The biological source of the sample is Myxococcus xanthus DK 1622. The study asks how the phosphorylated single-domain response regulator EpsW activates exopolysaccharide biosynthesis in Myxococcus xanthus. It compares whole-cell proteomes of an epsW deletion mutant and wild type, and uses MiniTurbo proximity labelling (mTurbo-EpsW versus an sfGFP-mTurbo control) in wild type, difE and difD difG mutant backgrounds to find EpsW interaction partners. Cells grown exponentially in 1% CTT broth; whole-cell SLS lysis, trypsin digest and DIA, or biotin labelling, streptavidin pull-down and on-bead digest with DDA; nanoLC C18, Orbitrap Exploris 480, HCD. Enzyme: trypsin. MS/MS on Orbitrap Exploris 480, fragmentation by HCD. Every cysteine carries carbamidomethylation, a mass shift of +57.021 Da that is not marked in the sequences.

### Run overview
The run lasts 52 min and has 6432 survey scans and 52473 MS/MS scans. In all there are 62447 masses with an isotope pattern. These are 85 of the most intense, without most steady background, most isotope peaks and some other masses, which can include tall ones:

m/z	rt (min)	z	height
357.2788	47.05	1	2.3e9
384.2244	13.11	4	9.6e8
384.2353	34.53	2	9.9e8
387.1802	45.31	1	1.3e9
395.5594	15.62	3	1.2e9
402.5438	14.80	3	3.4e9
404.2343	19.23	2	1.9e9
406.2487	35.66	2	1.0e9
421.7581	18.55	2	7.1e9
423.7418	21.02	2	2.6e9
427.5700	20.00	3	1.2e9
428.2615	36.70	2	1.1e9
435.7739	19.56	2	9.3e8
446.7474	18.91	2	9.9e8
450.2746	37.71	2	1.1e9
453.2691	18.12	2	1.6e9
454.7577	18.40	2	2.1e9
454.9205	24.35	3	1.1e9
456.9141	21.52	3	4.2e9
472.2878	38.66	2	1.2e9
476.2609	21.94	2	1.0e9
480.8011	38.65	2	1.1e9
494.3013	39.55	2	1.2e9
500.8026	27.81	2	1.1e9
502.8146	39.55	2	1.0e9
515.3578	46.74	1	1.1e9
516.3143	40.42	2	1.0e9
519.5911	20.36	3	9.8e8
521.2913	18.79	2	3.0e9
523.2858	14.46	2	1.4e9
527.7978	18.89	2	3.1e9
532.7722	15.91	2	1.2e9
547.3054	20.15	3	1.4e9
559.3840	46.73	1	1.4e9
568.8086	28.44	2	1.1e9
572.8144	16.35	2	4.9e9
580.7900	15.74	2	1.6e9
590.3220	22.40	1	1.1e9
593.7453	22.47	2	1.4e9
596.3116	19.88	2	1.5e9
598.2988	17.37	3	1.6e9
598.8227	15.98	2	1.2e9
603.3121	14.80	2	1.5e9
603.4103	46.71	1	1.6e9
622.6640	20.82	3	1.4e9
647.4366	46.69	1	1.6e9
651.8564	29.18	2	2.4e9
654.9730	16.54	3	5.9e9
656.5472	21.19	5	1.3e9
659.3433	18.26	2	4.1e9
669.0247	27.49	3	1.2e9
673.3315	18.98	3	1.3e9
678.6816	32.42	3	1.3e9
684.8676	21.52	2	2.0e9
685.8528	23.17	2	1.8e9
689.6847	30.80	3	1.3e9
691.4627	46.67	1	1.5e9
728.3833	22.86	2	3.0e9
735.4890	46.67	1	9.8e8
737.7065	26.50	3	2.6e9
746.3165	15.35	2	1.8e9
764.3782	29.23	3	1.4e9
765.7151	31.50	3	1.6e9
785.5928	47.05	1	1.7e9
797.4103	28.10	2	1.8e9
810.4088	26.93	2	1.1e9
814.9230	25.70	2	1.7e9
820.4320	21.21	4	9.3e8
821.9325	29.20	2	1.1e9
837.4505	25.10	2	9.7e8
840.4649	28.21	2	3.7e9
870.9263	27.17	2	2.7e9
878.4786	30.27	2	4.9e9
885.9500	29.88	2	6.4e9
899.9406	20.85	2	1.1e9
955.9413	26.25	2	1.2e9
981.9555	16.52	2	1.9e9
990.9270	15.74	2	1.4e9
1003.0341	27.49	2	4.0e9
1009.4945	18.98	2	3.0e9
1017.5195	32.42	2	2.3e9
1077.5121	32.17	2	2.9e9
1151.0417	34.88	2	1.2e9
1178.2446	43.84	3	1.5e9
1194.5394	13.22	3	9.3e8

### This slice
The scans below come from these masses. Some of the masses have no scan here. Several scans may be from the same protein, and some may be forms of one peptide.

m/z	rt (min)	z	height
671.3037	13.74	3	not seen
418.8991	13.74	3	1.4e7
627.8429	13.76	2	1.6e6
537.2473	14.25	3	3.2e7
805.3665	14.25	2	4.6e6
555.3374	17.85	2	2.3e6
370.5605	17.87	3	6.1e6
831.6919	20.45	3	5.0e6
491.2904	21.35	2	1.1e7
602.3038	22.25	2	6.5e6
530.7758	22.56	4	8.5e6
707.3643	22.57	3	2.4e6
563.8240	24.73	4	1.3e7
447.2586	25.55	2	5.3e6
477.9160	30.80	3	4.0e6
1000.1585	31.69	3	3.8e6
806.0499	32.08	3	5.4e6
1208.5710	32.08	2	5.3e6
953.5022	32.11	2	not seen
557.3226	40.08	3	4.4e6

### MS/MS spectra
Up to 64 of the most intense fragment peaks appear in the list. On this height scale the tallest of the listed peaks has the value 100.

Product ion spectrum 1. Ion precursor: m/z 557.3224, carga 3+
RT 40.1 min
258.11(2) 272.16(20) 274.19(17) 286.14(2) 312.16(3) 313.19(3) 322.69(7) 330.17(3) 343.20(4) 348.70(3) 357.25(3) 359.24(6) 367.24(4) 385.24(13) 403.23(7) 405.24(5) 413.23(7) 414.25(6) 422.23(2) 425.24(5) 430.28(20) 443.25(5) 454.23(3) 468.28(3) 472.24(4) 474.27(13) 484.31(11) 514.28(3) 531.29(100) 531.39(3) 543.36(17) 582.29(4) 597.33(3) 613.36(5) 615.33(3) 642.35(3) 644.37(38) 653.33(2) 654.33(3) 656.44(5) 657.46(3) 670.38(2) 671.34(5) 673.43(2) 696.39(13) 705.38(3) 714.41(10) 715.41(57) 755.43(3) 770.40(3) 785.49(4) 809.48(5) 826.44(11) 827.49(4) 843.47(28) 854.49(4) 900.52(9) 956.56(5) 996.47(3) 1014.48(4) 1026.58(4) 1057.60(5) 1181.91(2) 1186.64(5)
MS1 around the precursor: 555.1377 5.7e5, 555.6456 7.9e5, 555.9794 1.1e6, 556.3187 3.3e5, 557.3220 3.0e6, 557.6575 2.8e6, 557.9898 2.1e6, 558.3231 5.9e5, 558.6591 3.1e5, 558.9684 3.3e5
Annotated peaks: 274.19 is y2, 403.23 is y3, 474.27 is y4, 531.29 is y5, 644.37 is y6, 322.69 is y6^2+, 715.41 is y7, 843.47 is y8, 422.23 is y8^2+, 956.56 is y9, 1057.60 is y10, 1186.64 is y11, 272.16 is b3, 385.24 is b4, 484.31 is b5, 613.36 is b6, 714.41 is b7, 827.49 is b8, 1026.58 is b10, 826.44 is y8-NH3, 413.23 is y8-H2O^2+, 367.24 is b4-H2O, 696.39 is b7-H2O, 809.48 is b8-H2O, 357.25 is a4, 258.11 is int GAE, 312.16 is int VET-H2O, 313.19 is int LQA, 330.17 is int VET, 343.20 is int TLQ, 443.25 is int LVET, 472.24 is int ETLQ
Suggested sequence: TAVLVETLQALGAEVR (99%)

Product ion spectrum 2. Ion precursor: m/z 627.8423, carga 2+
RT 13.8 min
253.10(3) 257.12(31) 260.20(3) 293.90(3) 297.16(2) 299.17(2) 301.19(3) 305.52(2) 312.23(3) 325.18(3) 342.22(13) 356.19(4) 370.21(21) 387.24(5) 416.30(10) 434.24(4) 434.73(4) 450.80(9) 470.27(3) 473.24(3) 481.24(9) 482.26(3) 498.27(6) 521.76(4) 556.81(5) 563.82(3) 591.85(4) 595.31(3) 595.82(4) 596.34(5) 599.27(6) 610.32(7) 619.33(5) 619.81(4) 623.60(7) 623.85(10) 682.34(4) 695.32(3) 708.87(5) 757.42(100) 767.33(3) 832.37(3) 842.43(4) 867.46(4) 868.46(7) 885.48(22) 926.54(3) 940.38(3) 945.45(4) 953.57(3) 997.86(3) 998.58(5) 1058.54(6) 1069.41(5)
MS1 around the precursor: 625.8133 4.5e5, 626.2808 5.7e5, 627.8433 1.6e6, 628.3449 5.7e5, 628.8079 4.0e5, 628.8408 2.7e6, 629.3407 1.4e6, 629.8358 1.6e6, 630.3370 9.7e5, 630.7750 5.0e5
Annotated peaks: 416.30 is y3, 757.42 is y6, 885.48 is y7, 556.81 is y9^2+, 257.12 is b3, 370.21 is b4, 498.27 is b5, 868.46 is y7-NH3, 434.24 is y7-H2O^2+, 434.73 is y7-NH3^2+, 481.24 is b5-NH3, 342.22 is a4, 470.27 is a5, 619.33 is p-NH3^2+, 299.17 is int ANL, 356.19 is int NLQ
Suggested sequence: AANLQPEDLRK (99%)

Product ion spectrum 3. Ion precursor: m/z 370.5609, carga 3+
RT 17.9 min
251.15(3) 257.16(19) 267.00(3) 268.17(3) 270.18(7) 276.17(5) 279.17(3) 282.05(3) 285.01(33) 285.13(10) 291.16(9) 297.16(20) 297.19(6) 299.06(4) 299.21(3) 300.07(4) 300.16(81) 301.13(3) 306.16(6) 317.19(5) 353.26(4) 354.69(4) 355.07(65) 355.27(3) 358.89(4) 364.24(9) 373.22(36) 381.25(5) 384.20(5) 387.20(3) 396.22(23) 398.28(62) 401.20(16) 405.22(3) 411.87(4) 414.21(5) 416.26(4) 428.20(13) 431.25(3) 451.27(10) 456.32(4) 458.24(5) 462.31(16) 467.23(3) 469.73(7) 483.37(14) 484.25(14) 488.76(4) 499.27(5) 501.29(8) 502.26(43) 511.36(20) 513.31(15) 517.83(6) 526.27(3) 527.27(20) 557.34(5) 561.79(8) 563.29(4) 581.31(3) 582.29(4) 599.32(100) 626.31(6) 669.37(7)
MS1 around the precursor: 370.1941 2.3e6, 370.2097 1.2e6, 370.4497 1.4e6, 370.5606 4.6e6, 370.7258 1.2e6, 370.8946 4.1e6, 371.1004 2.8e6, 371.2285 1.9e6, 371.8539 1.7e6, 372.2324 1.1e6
Annotated peaks: 373.22 is y3, 502.26 is y4, 599.32 is y5, 300.16 is y5^2+, 299.21 is b3, 398.28 is b4, 511.36 is b5, 484.25 is y4-H2O, 581.31 is y5-H2O, 582.29 is y5-NH3, 291.16 is y5-H2O^2+, 381.25 is b4-NH3, 483.37 is a5, 270.18 is int LGV, 387.20 is int ETR
Suggested sequence: KLGVIPETRP (99%)

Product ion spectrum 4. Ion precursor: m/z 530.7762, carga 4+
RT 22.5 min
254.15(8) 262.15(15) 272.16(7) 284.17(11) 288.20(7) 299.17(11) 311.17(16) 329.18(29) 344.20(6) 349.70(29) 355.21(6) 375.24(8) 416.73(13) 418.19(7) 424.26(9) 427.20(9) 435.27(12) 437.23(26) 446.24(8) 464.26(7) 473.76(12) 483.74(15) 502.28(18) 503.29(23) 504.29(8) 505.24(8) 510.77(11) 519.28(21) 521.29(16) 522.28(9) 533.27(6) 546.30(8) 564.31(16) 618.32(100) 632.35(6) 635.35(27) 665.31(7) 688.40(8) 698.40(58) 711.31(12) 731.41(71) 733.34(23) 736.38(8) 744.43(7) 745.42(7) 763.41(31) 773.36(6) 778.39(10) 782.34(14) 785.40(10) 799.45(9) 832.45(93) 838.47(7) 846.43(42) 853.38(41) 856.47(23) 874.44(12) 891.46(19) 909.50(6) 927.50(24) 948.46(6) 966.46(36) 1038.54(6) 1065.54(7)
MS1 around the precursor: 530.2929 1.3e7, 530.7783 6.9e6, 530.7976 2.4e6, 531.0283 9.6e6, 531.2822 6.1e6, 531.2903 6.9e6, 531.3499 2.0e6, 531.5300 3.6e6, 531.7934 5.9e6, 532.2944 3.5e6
Annotated peaks: 284.17 is y2, 355.21 is y3, 502.28 is y4, 698.40 is y6, 349.70 is y6^2+, 799.45 is y7, 856.47 is y8, 927.50 is y9, 464.26 is y9^2+, 711.31 is b7, 782.34 is b8, 853.38 is b9, 427.20 is b9^2+, 966.46 is b10, 483.74 is b10^2+, 1065.54 is b11, 533.27 is b11^2+, 838.47 is y8-H2O, 909.50 is y9-H2O, 1038.54 is y10-NH3, 519.28 is y10-H2O^2+, 418.19 is b9-H2O^2+, 948.46 is b10-H2O, 874.44 is b18-H2O^2+, 299.17 is int VQA
Suggested sequence: STQDHAAAALVQAGTPVFAHK (99%)

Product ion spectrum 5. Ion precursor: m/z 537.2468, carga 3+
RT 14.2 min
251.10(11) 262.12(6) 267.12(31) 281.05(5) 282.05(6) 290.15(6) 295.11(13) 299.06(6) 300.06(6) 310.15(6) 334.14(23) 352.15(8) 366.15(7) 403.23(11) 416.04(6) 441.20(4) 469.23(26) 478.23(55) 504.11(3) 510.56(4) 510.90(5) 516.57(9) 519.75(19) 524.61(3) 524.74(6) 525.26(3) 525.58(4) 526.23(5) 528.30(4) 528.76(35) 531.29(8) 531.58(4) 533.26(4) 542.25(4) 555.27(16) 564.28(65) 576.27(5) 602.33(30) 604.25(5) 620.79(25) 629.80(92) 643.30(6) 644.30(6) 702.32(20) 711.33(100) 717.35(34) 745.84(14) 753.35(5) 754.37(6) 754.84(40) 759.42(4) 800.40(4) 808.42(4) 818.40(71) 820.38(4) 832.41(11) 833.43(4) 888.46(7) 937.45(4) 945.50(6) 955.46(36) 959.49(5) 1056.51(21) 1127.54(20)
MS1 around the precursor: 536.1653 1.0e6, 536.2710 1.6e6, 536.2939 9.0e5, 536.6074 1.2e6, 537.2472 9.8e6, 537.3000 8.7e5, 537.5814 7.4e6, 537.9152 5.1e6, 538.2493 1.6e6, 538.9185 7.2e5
Annotated peaks: 290.15 is y2, 403.23 is y3, 531.29 is y4, 602.33 is y5, 717.35 is y6, 818.40 is y7, 955.46 is y8, 478.23 is y8^2+, 1056.51 is y9, 528.76 is y9^2+, 1127.54 is y10, 564.28 is y10^2+, 629.80 is y11^2+, 711.33 is y12^2+, 754.84 is y13^2+, 352.15 is b3, 937.45 is y8-H2O, 469.23 is y8-H2O^2+, 519.75 is y9-H2O^2+, 555.27 is y10-H2O^2+, 620.79 is y11-H2O^2+, 702.32 is y12-H2O^2+, 745.84 is y13-H2O^2+, 334.14 is b3-H2O, 251.10 is int SY, 267.12 is int YM-CO, 295.11 is int YM, 310.15 is int ATH, 366.15 is int YMA
Suggested sequence: TSYMATHTDAQLDR (99%)

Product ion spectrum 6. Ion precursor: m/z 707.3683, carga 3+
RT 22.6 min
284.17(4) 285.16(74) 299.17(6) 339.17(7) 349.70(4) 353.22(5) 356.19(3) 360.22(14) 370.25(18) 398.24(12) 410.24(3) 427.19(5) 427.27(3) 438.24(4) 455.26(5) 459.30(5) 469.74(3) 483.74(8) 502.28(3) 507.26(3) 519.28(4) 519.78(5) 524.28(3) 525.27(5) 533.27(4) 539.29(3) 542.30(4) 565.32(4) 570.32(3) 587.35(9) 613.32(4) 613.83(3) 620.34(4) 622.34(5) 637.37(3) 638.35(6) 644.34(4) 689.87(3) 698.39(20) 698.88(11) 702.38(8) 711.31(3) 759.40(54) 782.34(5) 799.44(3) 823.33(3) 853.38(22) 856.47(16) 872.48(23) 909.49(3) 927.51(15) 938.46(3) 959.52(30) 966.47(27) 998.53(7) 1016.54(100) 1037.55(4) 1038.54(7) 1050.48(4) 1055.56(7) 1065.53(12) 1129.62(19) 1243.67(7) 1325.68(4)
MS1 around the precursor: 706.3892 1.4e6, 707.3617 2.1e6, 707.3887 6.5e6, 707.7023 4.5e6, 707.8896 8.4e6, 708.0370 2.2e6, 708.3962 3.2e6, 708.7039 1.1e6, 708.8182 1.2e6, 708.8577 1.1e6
Same neutral mass as scan 4, in a different charge state and at about the same time. Shared peaks include that scan's b11^2+, y2, y4, y6, y6^2+, y7, y8 and y9.
Annotated peaks: 284.17 is y2, 502.28 is y4, 698.39 is y6, 349.70 is y6^2+, 799.44 is y7, 856.47 is y8, 927.51 is y9, 1055.56 is y10, 711.31 is b7, 782.34 is b8, 853.38 is b9, 427.19 is b9^2+, 966.47 is b10, 483.74 is b10^2+, 1065.53 is b11, 533.27 is b11^2+, 909.49 is y9-H2O, 1037.55 is y10-H2O, 1038.54 is y10-NH3, 519.28 is y10-H2O^2+, 519.78 is y10-NH3^2+, 285.16 is int AAAA, 299.17 is int VQA, 356.19 is int VQAG
Suggested sequence: STQDHAAAALVQAGTPVFAHK (99%)

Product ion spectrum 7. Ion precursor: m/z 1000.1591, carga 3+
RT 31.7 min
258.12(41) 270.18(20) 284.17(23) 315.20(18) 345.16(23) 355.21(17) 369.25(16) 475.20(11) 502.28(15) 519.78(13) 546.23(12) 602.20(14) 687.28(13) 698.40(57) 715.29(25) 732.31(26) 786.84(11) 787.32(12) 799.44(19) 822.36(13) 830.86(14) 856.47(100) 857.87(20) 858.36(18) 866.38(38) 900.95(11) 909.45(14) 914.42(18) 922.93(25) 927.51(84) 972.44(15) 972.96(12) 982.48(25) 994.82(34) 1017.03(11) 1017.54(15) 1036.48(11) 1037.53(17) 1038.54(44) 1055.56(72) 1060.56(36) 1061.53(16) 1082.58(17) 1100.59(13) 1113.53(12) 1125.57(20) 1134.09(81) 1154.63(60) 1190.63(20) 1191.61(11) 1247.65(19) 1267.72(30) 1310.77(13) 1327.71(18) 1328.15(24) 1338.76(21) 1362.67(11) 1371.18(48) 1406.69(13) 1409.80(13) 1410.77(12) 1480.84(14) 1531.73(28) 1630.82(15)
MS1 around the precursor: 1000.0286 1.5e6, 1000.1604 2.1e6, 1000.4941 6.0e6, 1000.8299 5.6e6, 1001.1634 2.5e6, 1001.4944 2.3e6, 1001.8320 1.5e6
Compared with scan 6, the neutral mass is about 878.37 Da heavier. Recurring here: scan 6's y2, y4, y6, y7, y8, y9 and y10. Moved by the same mass, divided by the ion's charge: that scan's b9^2+ to 866.38 (b16^2+ here), b10^2+ to 922.93 (b17^2+ here), b11^2+ to 972.44 (b18^2+ here).
Annotated peaks: 284.17 is y2, 355.21 is y3, 502.28 is y4, 698.40 is y6, 799.44 is y7, 856.47 is y8, 927.51 is y9, 1055.56 is y10, 1154.63 is y11, 1267.72 is y12, 1338.76 is y13, 1409.80 is y14, 1480.84 is y15, 1017.03 is y20^2+, 1060.56 is y21^2+, 1134.09 is y22^2+, 1190.63 is y23^2+, 1247.65 is y24^2+, 1371.18 is y26^2+, 1406.69 is y27^2+, 258.12 is b2, 345.16 is b3, 732.31 is b6, 830.86 is b15^2+, 866.38 is b16^2+, 922.93 is b17^2+, 972.44 is b18^2+, 1036.48 is b19^2+, 1038.54 is y10-NH3, 519.78 is y10-NH3^2+, 1125.57 is y22-NH3^2+, 1362.67 is y26-NH3^2+, 602.20 is b5-NH3, 715.29 is b6-NH3, 786.84 is b14-NH3^2+, 822.36 is b15-NH3^2+, 857.87 is b16-NH3^2+, 475.20 is int SCNI, 1017.54 is y20^2+ M+1
Suggested sequence: WASCNIFSTQDHAAAALVQAGTPVFAHK (99%)

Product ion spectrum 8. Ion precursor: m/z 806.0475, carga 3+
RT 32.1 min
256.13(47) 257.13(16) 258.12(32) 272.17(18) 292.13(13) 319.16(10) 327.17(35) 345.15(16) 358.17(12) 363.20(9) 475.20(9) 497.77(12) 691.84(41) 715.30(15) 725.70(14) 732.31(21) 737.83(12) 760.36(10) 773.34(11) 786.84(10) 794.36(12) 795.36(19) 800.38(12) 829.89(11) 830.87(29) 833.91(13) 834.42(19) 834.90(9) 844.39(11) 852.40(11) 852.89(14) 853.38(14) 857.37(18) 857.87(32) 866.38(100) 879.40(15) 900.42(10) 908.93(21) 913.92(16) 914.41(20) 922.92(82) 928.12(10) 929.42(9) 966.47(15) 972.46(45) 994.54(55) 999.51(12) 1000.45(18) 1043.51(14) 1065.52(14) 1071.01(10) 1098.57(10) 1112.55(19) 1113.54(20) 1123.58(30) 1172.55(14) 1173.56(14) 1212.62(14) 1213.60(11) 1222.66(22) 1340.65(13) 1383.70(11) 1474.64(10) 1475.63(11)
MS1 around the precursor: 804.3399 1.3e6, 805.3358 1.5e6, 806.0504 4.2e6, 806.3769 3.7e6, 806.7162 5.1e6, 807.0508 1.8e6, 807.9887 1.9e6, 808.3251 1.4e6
Compared with scan 7, this peptide measures about 582.33 Da lighter. The peaks in common include scan 7's b2, b3, b6, b15^2+, b16^2+, b17^2+ and b18^2+.
Annotated peaks: 258.12 is b2, 345.15 is b3, 732.31 is b6, 830.87 is b15^2+, 866.38 is b16^2+, 922.92 is b17^2+, 972.46 is b18^2+, 256.13 is y3-H2O, 327.17 is y4-H2O, 833.91 is y17-H2O^2+, 1071.01 is y21-H2O^2+, 715.30 is b12-H2O^2+, 786.84 is b14-NH3^2+, 857.37 is b16-H2O^2+, 857.87 is b16-NH3^2+, 913.92 is b17-H2O^2+, 914.41 is b17-NH3^2+, 257.13 is int QAG, 358.17 is int QAGT, 475.20 is int SCNI, 834.42 is y17-H2O^2+ M+1
Suggested sequence: WASCNIFSTQDHAAAALVQAGTP (90%)

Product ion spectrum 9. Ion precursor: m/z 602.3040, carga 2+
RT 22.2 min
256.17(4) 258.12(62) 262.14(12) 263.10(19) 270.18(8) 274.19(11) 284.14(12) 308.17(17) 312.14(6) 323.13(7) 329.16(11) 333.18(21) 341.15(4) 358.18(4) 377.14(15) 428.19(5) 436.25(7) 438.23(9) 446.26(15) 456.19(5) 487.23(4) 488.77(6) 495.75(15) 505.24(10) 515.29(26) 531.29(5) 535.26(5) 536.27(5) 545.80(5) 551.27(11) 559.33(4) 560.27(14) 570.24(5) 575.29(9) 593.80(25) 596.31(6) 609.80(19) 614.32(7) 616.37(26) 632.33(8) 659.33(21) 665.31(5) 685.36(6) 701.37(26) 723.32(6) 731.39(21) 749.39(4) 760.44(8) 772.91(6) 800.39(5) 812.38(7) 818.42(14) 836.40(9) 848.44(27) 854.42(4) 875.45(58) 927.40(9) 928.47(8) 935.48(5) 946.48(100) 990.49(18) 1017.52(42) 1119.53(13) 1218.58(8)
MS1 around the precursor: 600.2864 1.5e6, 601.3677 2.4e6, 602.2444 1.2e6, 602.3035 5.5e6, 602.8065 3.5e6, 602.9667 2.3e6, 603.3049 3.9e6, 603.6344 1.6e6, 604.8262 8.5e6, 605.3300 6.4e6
Annotated peaks: 262.14 is y2, 333.18 is y3, 446.26 is y4, 616.37 is y6, 731.39 is y7, 818.42 is y8, 875.45 is y9, 438.23 is y9^2+, 946.48 is y10, 1017.52 is y11, 258.12 is b2, 329.16 is b3, 928.47 is y10-H2O, 593.80 is p-NH3^2+
Suggested sequence: WAAGSN[Deamidated]GLLADK (99%)

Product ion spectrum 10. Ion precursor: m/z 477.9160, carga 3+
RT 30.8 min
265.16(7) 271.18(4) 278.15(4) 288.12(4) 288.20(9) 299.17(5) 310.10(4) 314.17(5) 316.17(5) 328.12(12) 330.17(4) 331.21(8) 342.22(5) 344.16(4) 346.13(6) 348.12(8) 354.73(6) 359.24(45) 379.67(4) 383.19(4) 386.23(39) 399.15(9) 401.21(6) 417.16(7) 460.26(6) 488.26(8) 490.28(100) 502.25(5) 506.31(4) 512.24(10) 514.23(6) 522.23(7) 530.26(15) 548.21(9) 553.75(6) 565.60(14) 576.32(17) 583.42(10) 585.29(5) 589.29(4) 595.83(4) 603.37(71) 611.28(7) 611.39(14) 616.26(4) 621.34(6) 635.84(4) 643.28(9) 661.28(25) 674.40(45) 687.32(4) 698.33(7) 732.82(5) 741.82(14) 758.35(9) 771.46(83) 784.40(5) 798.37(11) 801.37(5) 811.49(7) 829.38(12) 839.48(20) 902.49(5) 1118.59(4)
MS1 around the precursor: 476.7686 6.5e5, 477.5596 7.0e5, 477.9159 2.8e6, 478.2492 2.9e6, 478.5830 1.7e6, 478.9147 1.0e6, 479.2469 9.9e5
Annotated peaks: 288.20 is y2, 359.24 is y3, 490.28 is y4, 603.37 is y5, 674.40 is y6, 771.46 is y7, 386.23 is y7^2+, 902.49 is y8, 1118.59 is y10, 314.17 is b3, 401.21 is b4, 661.28 is b6, 758.35 is b7, 829.38 is b8, 271.18 is y2-NH3, 342.22 is y3-NH3, 383.19 is b4-H2O, 512.24 is b5-H2O, 643.28 is b6-H2O, 288.12 is int AES, 316.17 is int ALM, 328.12 is int ESE-H2O, 346.13 is int ESE, 348.12 is int SEM, 417.16 is int AESE
Suggested sequence: IAESEMPALMAIR (99%)

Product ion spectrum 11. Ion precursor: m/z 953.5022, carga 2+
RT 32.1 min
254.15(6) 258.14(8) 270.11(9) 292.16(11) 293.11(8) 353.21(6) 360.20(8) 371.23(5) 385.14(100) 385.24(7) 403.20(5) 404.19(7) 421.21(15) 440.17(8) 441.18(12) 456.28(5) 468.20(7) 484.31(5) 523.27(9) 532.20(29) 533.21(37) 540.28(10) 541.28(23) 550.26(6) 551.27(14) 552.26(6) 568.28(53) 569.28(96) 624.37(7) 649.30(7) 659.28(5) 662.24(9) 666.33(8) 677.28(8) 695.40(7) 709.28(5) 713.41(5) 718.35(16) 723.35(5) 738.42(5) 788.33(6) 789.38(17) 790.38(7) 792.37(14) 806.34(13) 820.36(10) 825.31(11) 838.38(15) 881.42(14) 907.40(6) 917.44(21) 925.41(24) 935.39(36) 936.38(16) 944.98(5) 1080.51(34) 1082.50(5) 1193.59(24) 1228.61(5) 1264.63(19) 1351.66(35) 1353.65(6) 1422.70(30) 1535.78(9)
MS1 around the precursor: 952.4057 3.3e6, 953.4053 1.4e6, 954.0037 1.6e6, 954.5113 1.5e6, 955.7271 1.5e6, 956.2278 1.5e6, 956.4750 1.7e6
Annotated peaks: 360.20 is y3, 718.35 is y7, 789.38 is y8, 917.44 is y9, 1080.51 is y10, 1193.59 is y11, 1264.63 is y12, 1351.66 is y13, 1422.70 is y14, 1535.78 is y15, 258.14 is b3, 371.23 is b4, 484.31 is b5, 713.41 is b8, 353.21 is b4-H2O, 624.37 is b7-H2O, 695.40 is b8-H2O, 944.98 is p-NH3^2+, 385.24 is int GTLL
Suggested sequence: VGTLLASALYQAGEATGQR (99%)

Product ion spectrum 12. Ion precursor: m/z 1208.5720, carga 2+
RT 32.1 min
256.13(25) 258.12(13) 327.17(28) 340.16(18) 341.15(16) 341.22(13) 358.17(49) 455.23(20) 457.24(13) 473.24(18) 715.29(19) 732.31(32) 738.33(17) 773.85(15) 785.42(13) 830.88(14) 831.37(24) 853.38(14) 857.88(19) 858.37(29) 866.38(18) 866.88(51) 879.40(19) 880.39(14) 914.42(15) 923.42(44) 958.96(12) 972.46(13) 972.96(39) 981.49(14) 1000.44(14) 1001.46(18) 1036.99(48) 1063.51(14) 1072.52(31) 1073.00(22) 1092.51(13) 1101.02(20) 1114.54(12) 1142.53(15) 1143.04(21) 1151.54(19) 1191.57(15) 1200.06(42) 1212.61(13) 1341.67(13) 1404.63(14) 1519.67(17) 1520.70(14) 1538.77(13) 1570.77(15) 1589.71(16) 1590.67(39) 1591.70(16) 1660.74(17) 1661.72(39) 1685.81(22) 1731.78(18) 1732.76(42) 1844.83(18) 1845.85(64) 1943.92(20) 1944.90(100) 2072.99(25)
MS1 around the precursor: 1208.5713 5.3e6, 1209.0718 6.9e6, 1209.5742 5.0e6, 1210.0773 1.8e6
Same neutral mass as scan 8, at another charge and at about the same time. Recurring here: scan 8's b2, b6, b16^2+ and b18^2+.
Annotated peaks: 473.24 is y5, 258.12 is b2, 732.31 is b6, 1589.71 is b14, 1660.74 is b15, 1731.78 is b16, 866.38 is b16^2+, 1844.83 is b17, 1943.92 is b18, 972.46 is b18^2+, 256.13 is y3-H2O, 327.17 is y4-H2O, 455.23 is y5-H2O, 715.29 is b6-NH3, 857.88 is b16-NH3^2+, 914.42 is b17-NH3^2+, 1063.51 is b20-NH3^2+, 1142.53 is b22-NH3^2+, 1200.06 is p-NH3^2+, 341.22 is int LVQ, 358.17 is int QAGT, 858.37 is b16-NH3^2+ M+1
Suggested sequence: WASCNIFSTQDHAAAALVQAGTP (90%)

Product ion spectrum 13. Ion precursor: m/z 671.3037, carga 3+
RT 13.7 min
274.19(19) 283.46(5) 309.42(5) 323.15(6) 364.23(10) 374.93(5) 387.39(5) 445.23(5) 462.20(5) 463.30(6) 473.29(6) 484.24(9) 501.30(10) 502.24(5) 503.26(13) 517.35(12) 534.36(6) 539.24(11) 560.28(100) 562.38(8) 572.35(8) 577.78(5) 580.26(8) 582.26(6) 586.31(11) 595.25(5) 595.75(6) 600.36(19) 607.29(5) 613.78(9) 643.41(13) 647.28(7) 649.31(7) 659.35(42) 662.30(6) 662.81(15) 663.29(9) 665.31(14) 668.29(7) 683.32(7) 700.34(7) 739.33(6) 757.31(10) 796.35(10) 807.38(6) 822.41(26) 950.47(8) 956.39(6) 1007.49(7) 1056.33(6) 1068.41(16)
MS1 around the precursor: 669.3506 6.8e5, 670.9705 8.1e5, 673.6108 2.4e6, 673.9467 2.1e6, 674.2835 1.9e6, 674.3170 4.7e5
Annotated peaks: none
Suggested sequence: no peptide assigned

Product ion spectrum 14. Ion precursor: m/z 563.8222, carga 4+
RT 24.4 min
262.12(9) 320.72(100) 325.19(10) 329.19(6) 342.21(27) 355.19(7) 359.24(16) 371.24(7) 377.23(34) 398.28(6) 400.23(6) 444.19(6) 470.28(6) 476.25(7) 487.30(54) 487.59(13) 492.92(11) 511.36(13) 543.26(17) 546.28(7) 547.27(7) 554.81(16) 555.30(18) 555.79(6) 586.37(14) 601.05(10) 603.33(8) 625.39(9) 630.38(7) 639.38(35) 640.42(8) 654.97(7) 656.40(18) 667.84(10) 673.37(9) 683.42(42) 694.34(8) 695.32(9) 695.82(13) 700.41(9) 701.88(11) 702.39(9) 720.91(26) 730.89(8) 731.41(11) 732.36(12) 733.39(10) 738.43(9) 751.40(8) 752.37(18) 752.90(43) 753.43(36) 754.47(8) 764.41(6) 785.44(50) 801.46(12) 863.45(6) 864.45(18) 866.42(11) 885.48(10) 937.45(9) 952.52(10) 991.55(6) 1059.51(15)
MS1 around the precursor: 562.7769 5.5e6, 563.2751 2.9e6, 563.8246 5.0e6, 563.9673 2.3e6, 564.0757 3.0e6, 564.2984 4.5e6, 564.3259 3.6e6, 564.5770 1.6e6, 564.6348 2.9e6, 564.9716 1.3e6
Annotated peaks: 359.24 is y3, 487.30 is y4, 586.37 is y5, 683.42 is y6, 342.21 is y6^2+, 398.28 is b4, 511.36 is b5, 639.38 is b12^2+, 720.91 is b13^2+, 785.44 is b14^2+, 470.28 is y4-NH3, 630.38 is b12-H2O^2+, 325.19 is int PVQ
Suggested sequence: KLGVIPETRPSVYEPVQIAR (90%)

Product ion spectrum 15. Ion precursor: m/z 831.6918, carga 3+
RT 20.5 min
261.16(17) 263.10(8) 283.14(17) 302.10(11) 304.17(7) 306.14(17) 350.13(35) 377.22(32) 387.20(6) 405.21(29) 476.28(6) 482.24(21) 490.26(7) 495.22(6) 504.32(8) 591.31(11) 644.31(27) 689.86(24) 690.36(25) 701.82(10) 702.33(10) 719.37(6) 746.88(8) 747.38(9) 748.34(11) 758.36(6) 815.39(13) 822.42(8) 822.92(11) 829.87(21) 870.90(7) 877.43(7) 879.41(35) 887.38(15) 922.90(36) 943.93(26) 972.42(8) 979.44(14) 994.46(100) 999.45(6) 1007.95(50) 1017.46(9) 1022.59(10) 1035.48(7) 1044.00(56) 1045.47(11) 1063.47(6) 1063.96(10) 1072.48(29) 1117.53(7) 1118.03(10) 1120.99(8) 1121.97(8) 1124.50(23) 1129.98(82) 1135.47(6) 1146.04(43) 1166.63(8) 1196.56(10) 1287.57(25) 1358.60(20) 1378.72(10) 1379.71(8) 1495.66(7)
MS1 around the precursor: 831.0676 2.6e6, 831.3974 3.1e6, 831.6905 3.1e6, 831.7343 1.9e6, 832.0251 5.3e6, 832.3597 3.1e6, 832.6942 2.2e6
Annotated peaks: 261.16 is y3, 490.26 is y5, 591.31 is y6, 719.37 is y7, 879.41 is y8, 1124.50 is y11, 1287.57 is y12, 1358.60 is y13, 1495.66 is y14, 748.34 is y14^2+, 829.87 is y15^2+, 887.38 is y16^2+, 922.90 is y17^2+, 979.44 is y18^2+, 1007.95 is y19^2+, 1072.48 is y20^2+, 1129.98 is y21^2+, 350.13 is b3, 1135.47 is b10, 999.45 is y19-NH3^2+, 1063.47 is y20-H2O^2+, 1063.96 is y20-NH3^2+, 1120.99 is y21-H2O^2+, 263.10 is int FD, 302.10 is int DEG
Suggested sequence: SFDEGLADYHAYGSTCQTTQGGK (99%)

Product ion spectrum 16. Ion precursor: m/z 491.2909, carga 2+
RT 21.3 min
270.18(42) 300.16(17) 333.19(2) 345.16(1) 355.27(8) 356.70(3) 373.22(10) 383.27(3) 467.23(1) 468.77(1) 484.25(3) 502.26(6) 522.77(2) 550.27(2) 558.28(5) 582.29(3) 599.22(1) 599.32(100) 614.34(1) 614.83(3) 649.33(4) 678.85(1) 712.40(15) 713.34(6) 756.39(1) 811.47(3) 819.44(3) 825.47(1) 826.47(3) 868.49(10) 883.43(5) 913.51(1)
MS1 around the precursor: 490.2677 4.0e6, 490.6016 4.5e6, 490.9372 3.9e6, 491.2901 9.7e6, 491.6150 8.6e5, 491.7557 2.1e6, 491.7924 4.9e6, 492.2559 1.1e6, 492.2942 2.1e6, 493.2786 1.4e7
Relative to scan 3, the neutral mass is about 128.09 Da lighter. Recurring here: scan 3's y3, y4, y5 and y5^2+. Moved by the same mass: that scan's b4 to 270.18 (b3 here), b5 to 383.27 (b4 here).
Annotated peaks: 373.22 is y3, 502.26 is y4, 599.32 is y5, 300.16 is y5^2+, 712.40 is y6, 356.70 is y6^2+, 811.47 is y7, 868.49 is y8, 270.18 is b3, 383.27 is b4, 484.25 is y4-H2O, 582.29 is y5-NH3, 355.27 is a4
Suggested sequence: LGVIPETRP (99%)

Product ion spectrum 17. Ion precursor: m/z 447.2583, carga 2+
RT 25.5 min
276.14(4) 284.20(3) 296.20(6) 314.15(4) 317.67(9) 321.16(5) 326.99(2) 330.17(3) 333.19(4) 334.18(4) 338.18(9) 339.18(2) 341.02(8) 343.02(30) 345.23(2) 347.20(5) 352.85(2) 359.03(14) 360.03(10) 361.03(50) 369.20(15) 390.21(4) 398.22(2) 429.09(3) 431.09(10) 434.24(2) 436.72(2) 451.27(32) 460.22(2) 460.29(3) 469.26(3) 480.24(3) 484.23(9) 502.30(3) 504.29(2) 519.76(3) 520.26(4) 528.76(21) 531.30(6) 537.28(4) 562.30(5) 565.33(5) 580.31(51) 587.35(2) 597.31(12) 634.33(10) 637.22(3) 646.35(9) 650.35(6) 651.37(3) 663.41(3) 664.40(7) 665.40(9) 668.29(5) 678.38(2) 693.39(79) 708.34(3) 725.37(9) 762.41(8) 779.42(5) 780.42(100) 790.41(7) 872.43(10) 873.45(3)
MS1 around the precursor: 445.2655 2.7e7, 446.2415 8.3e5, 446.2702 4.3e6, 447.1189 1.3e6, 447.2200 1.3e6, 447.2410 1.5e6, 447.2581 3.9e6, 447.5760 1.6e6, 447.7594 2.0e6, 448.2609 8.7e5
Annotated peaks: 451.27 is y3, 580.31 is y4, 693.39 is y5, 347.20 is y5^2+, 434.24 is y3-NH3, 562.30 is y4-H2O, 296.20 is b3-H2O
Suggested sequence: SLLEYLR (25%); alternatively LSLEYLR (5%); alternatively another sequence or form (70%)
Apparently also in the isolation window: VALPSFQLDGHR/3 at m/z 447.24, with 284.20 is b3, 369.20 is y3, 597.31 is y5, 725.37 is y6, 872.43 is y7

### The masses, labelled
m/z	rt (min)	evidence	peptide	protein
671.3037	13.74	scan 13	unknown	-
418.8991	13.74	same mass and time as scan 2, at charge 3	AANLQPEDLRK	Aminotransferase, class II (Q1D5Z3)
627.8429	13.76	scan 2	AANLQPEDLRK	Aminotransferase, class II (Q1D5Z3)
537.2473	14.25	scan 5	TSYMATHTDAQLDR	Aminotransferase, class II (Q1D5Z3)
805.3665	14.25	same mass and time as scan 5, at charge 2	TSYMATHTDAQLDR	Aminotransferase, class II (Q1D5Z3)
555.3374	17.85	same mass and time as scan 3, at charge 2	KLGVIPETRP	Aminotransferase, class II (Q1D5Z3)
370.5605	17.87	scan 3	KLGVIPETRP	Aminotransferase, class II (Q1D5Z3)
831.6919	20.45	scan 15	SFDEGLADYHAYGSTCQTTQGGK	Uncharacterized protein (Q1D3C2)
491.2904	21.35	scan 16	LGVIPETRP	Aminotransferase, class II (Q1D5Z3)
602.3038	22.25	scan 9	WAAGSN[Deamidated]GLLADK	Aminotransferase, class II (Q1D5Z3)
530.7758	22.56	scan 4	STQDHAAAALVQAGTPVFAHK	ahcY
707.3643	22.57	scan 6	STQDHAAAALVQAGTPVFAHK	ahcY
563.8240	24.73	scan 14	KLGVIPETRPSVYEPVQIAR	Aminotransferase, class II (Q1D5Z3)
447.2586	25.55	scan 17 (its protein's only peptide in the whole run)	SLLEYLR (only a guess)	ABC transporter, permease/ATP-binding protein (Q1D1P6), if the peptide is right (rests on one peptide)
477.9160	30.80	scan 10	IAESEMPALMAIR	ahcY
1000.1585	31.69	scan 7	WASCNIFSTQDHAAAALVQAGTPVFAHK	ahcY
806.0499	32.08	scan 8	WASCNIFSTQDHAAAALVQAGTP	ahcY
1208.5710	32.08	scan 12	WASCNIFSTQDHAAAALVQAGTP	ahcY
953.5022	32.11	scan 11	VGTLLASALYQAGEATGQR	Uncharacterized protein (Q1D3C2)
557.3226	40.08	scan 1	TAVLVETLQALGAEVR	ahcY

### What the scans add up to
- Scans 1, 4, 6, 7, 8, 10 and 12: 5 peptides of Adenosylhomocysteinase (ahcY, Q1CY84). These scans cover residues 29-41 and 65-108 of its 476 residues.
- Scans 2, 3, 5, 9, 14 and 16: 6 peptides of Aminotransferase, class II (MXAN_3748, Q1D5Z3). These scans cover residues 366-379, 390-409, 423-434 and 465-475 of its 512 residues.
- Scans 11 and 15: 2 peptides of Uncharacterized protein (MXAN_4685, Q1D3C2). These scans cover residues 208-230 and 285-303 of its 398 residues.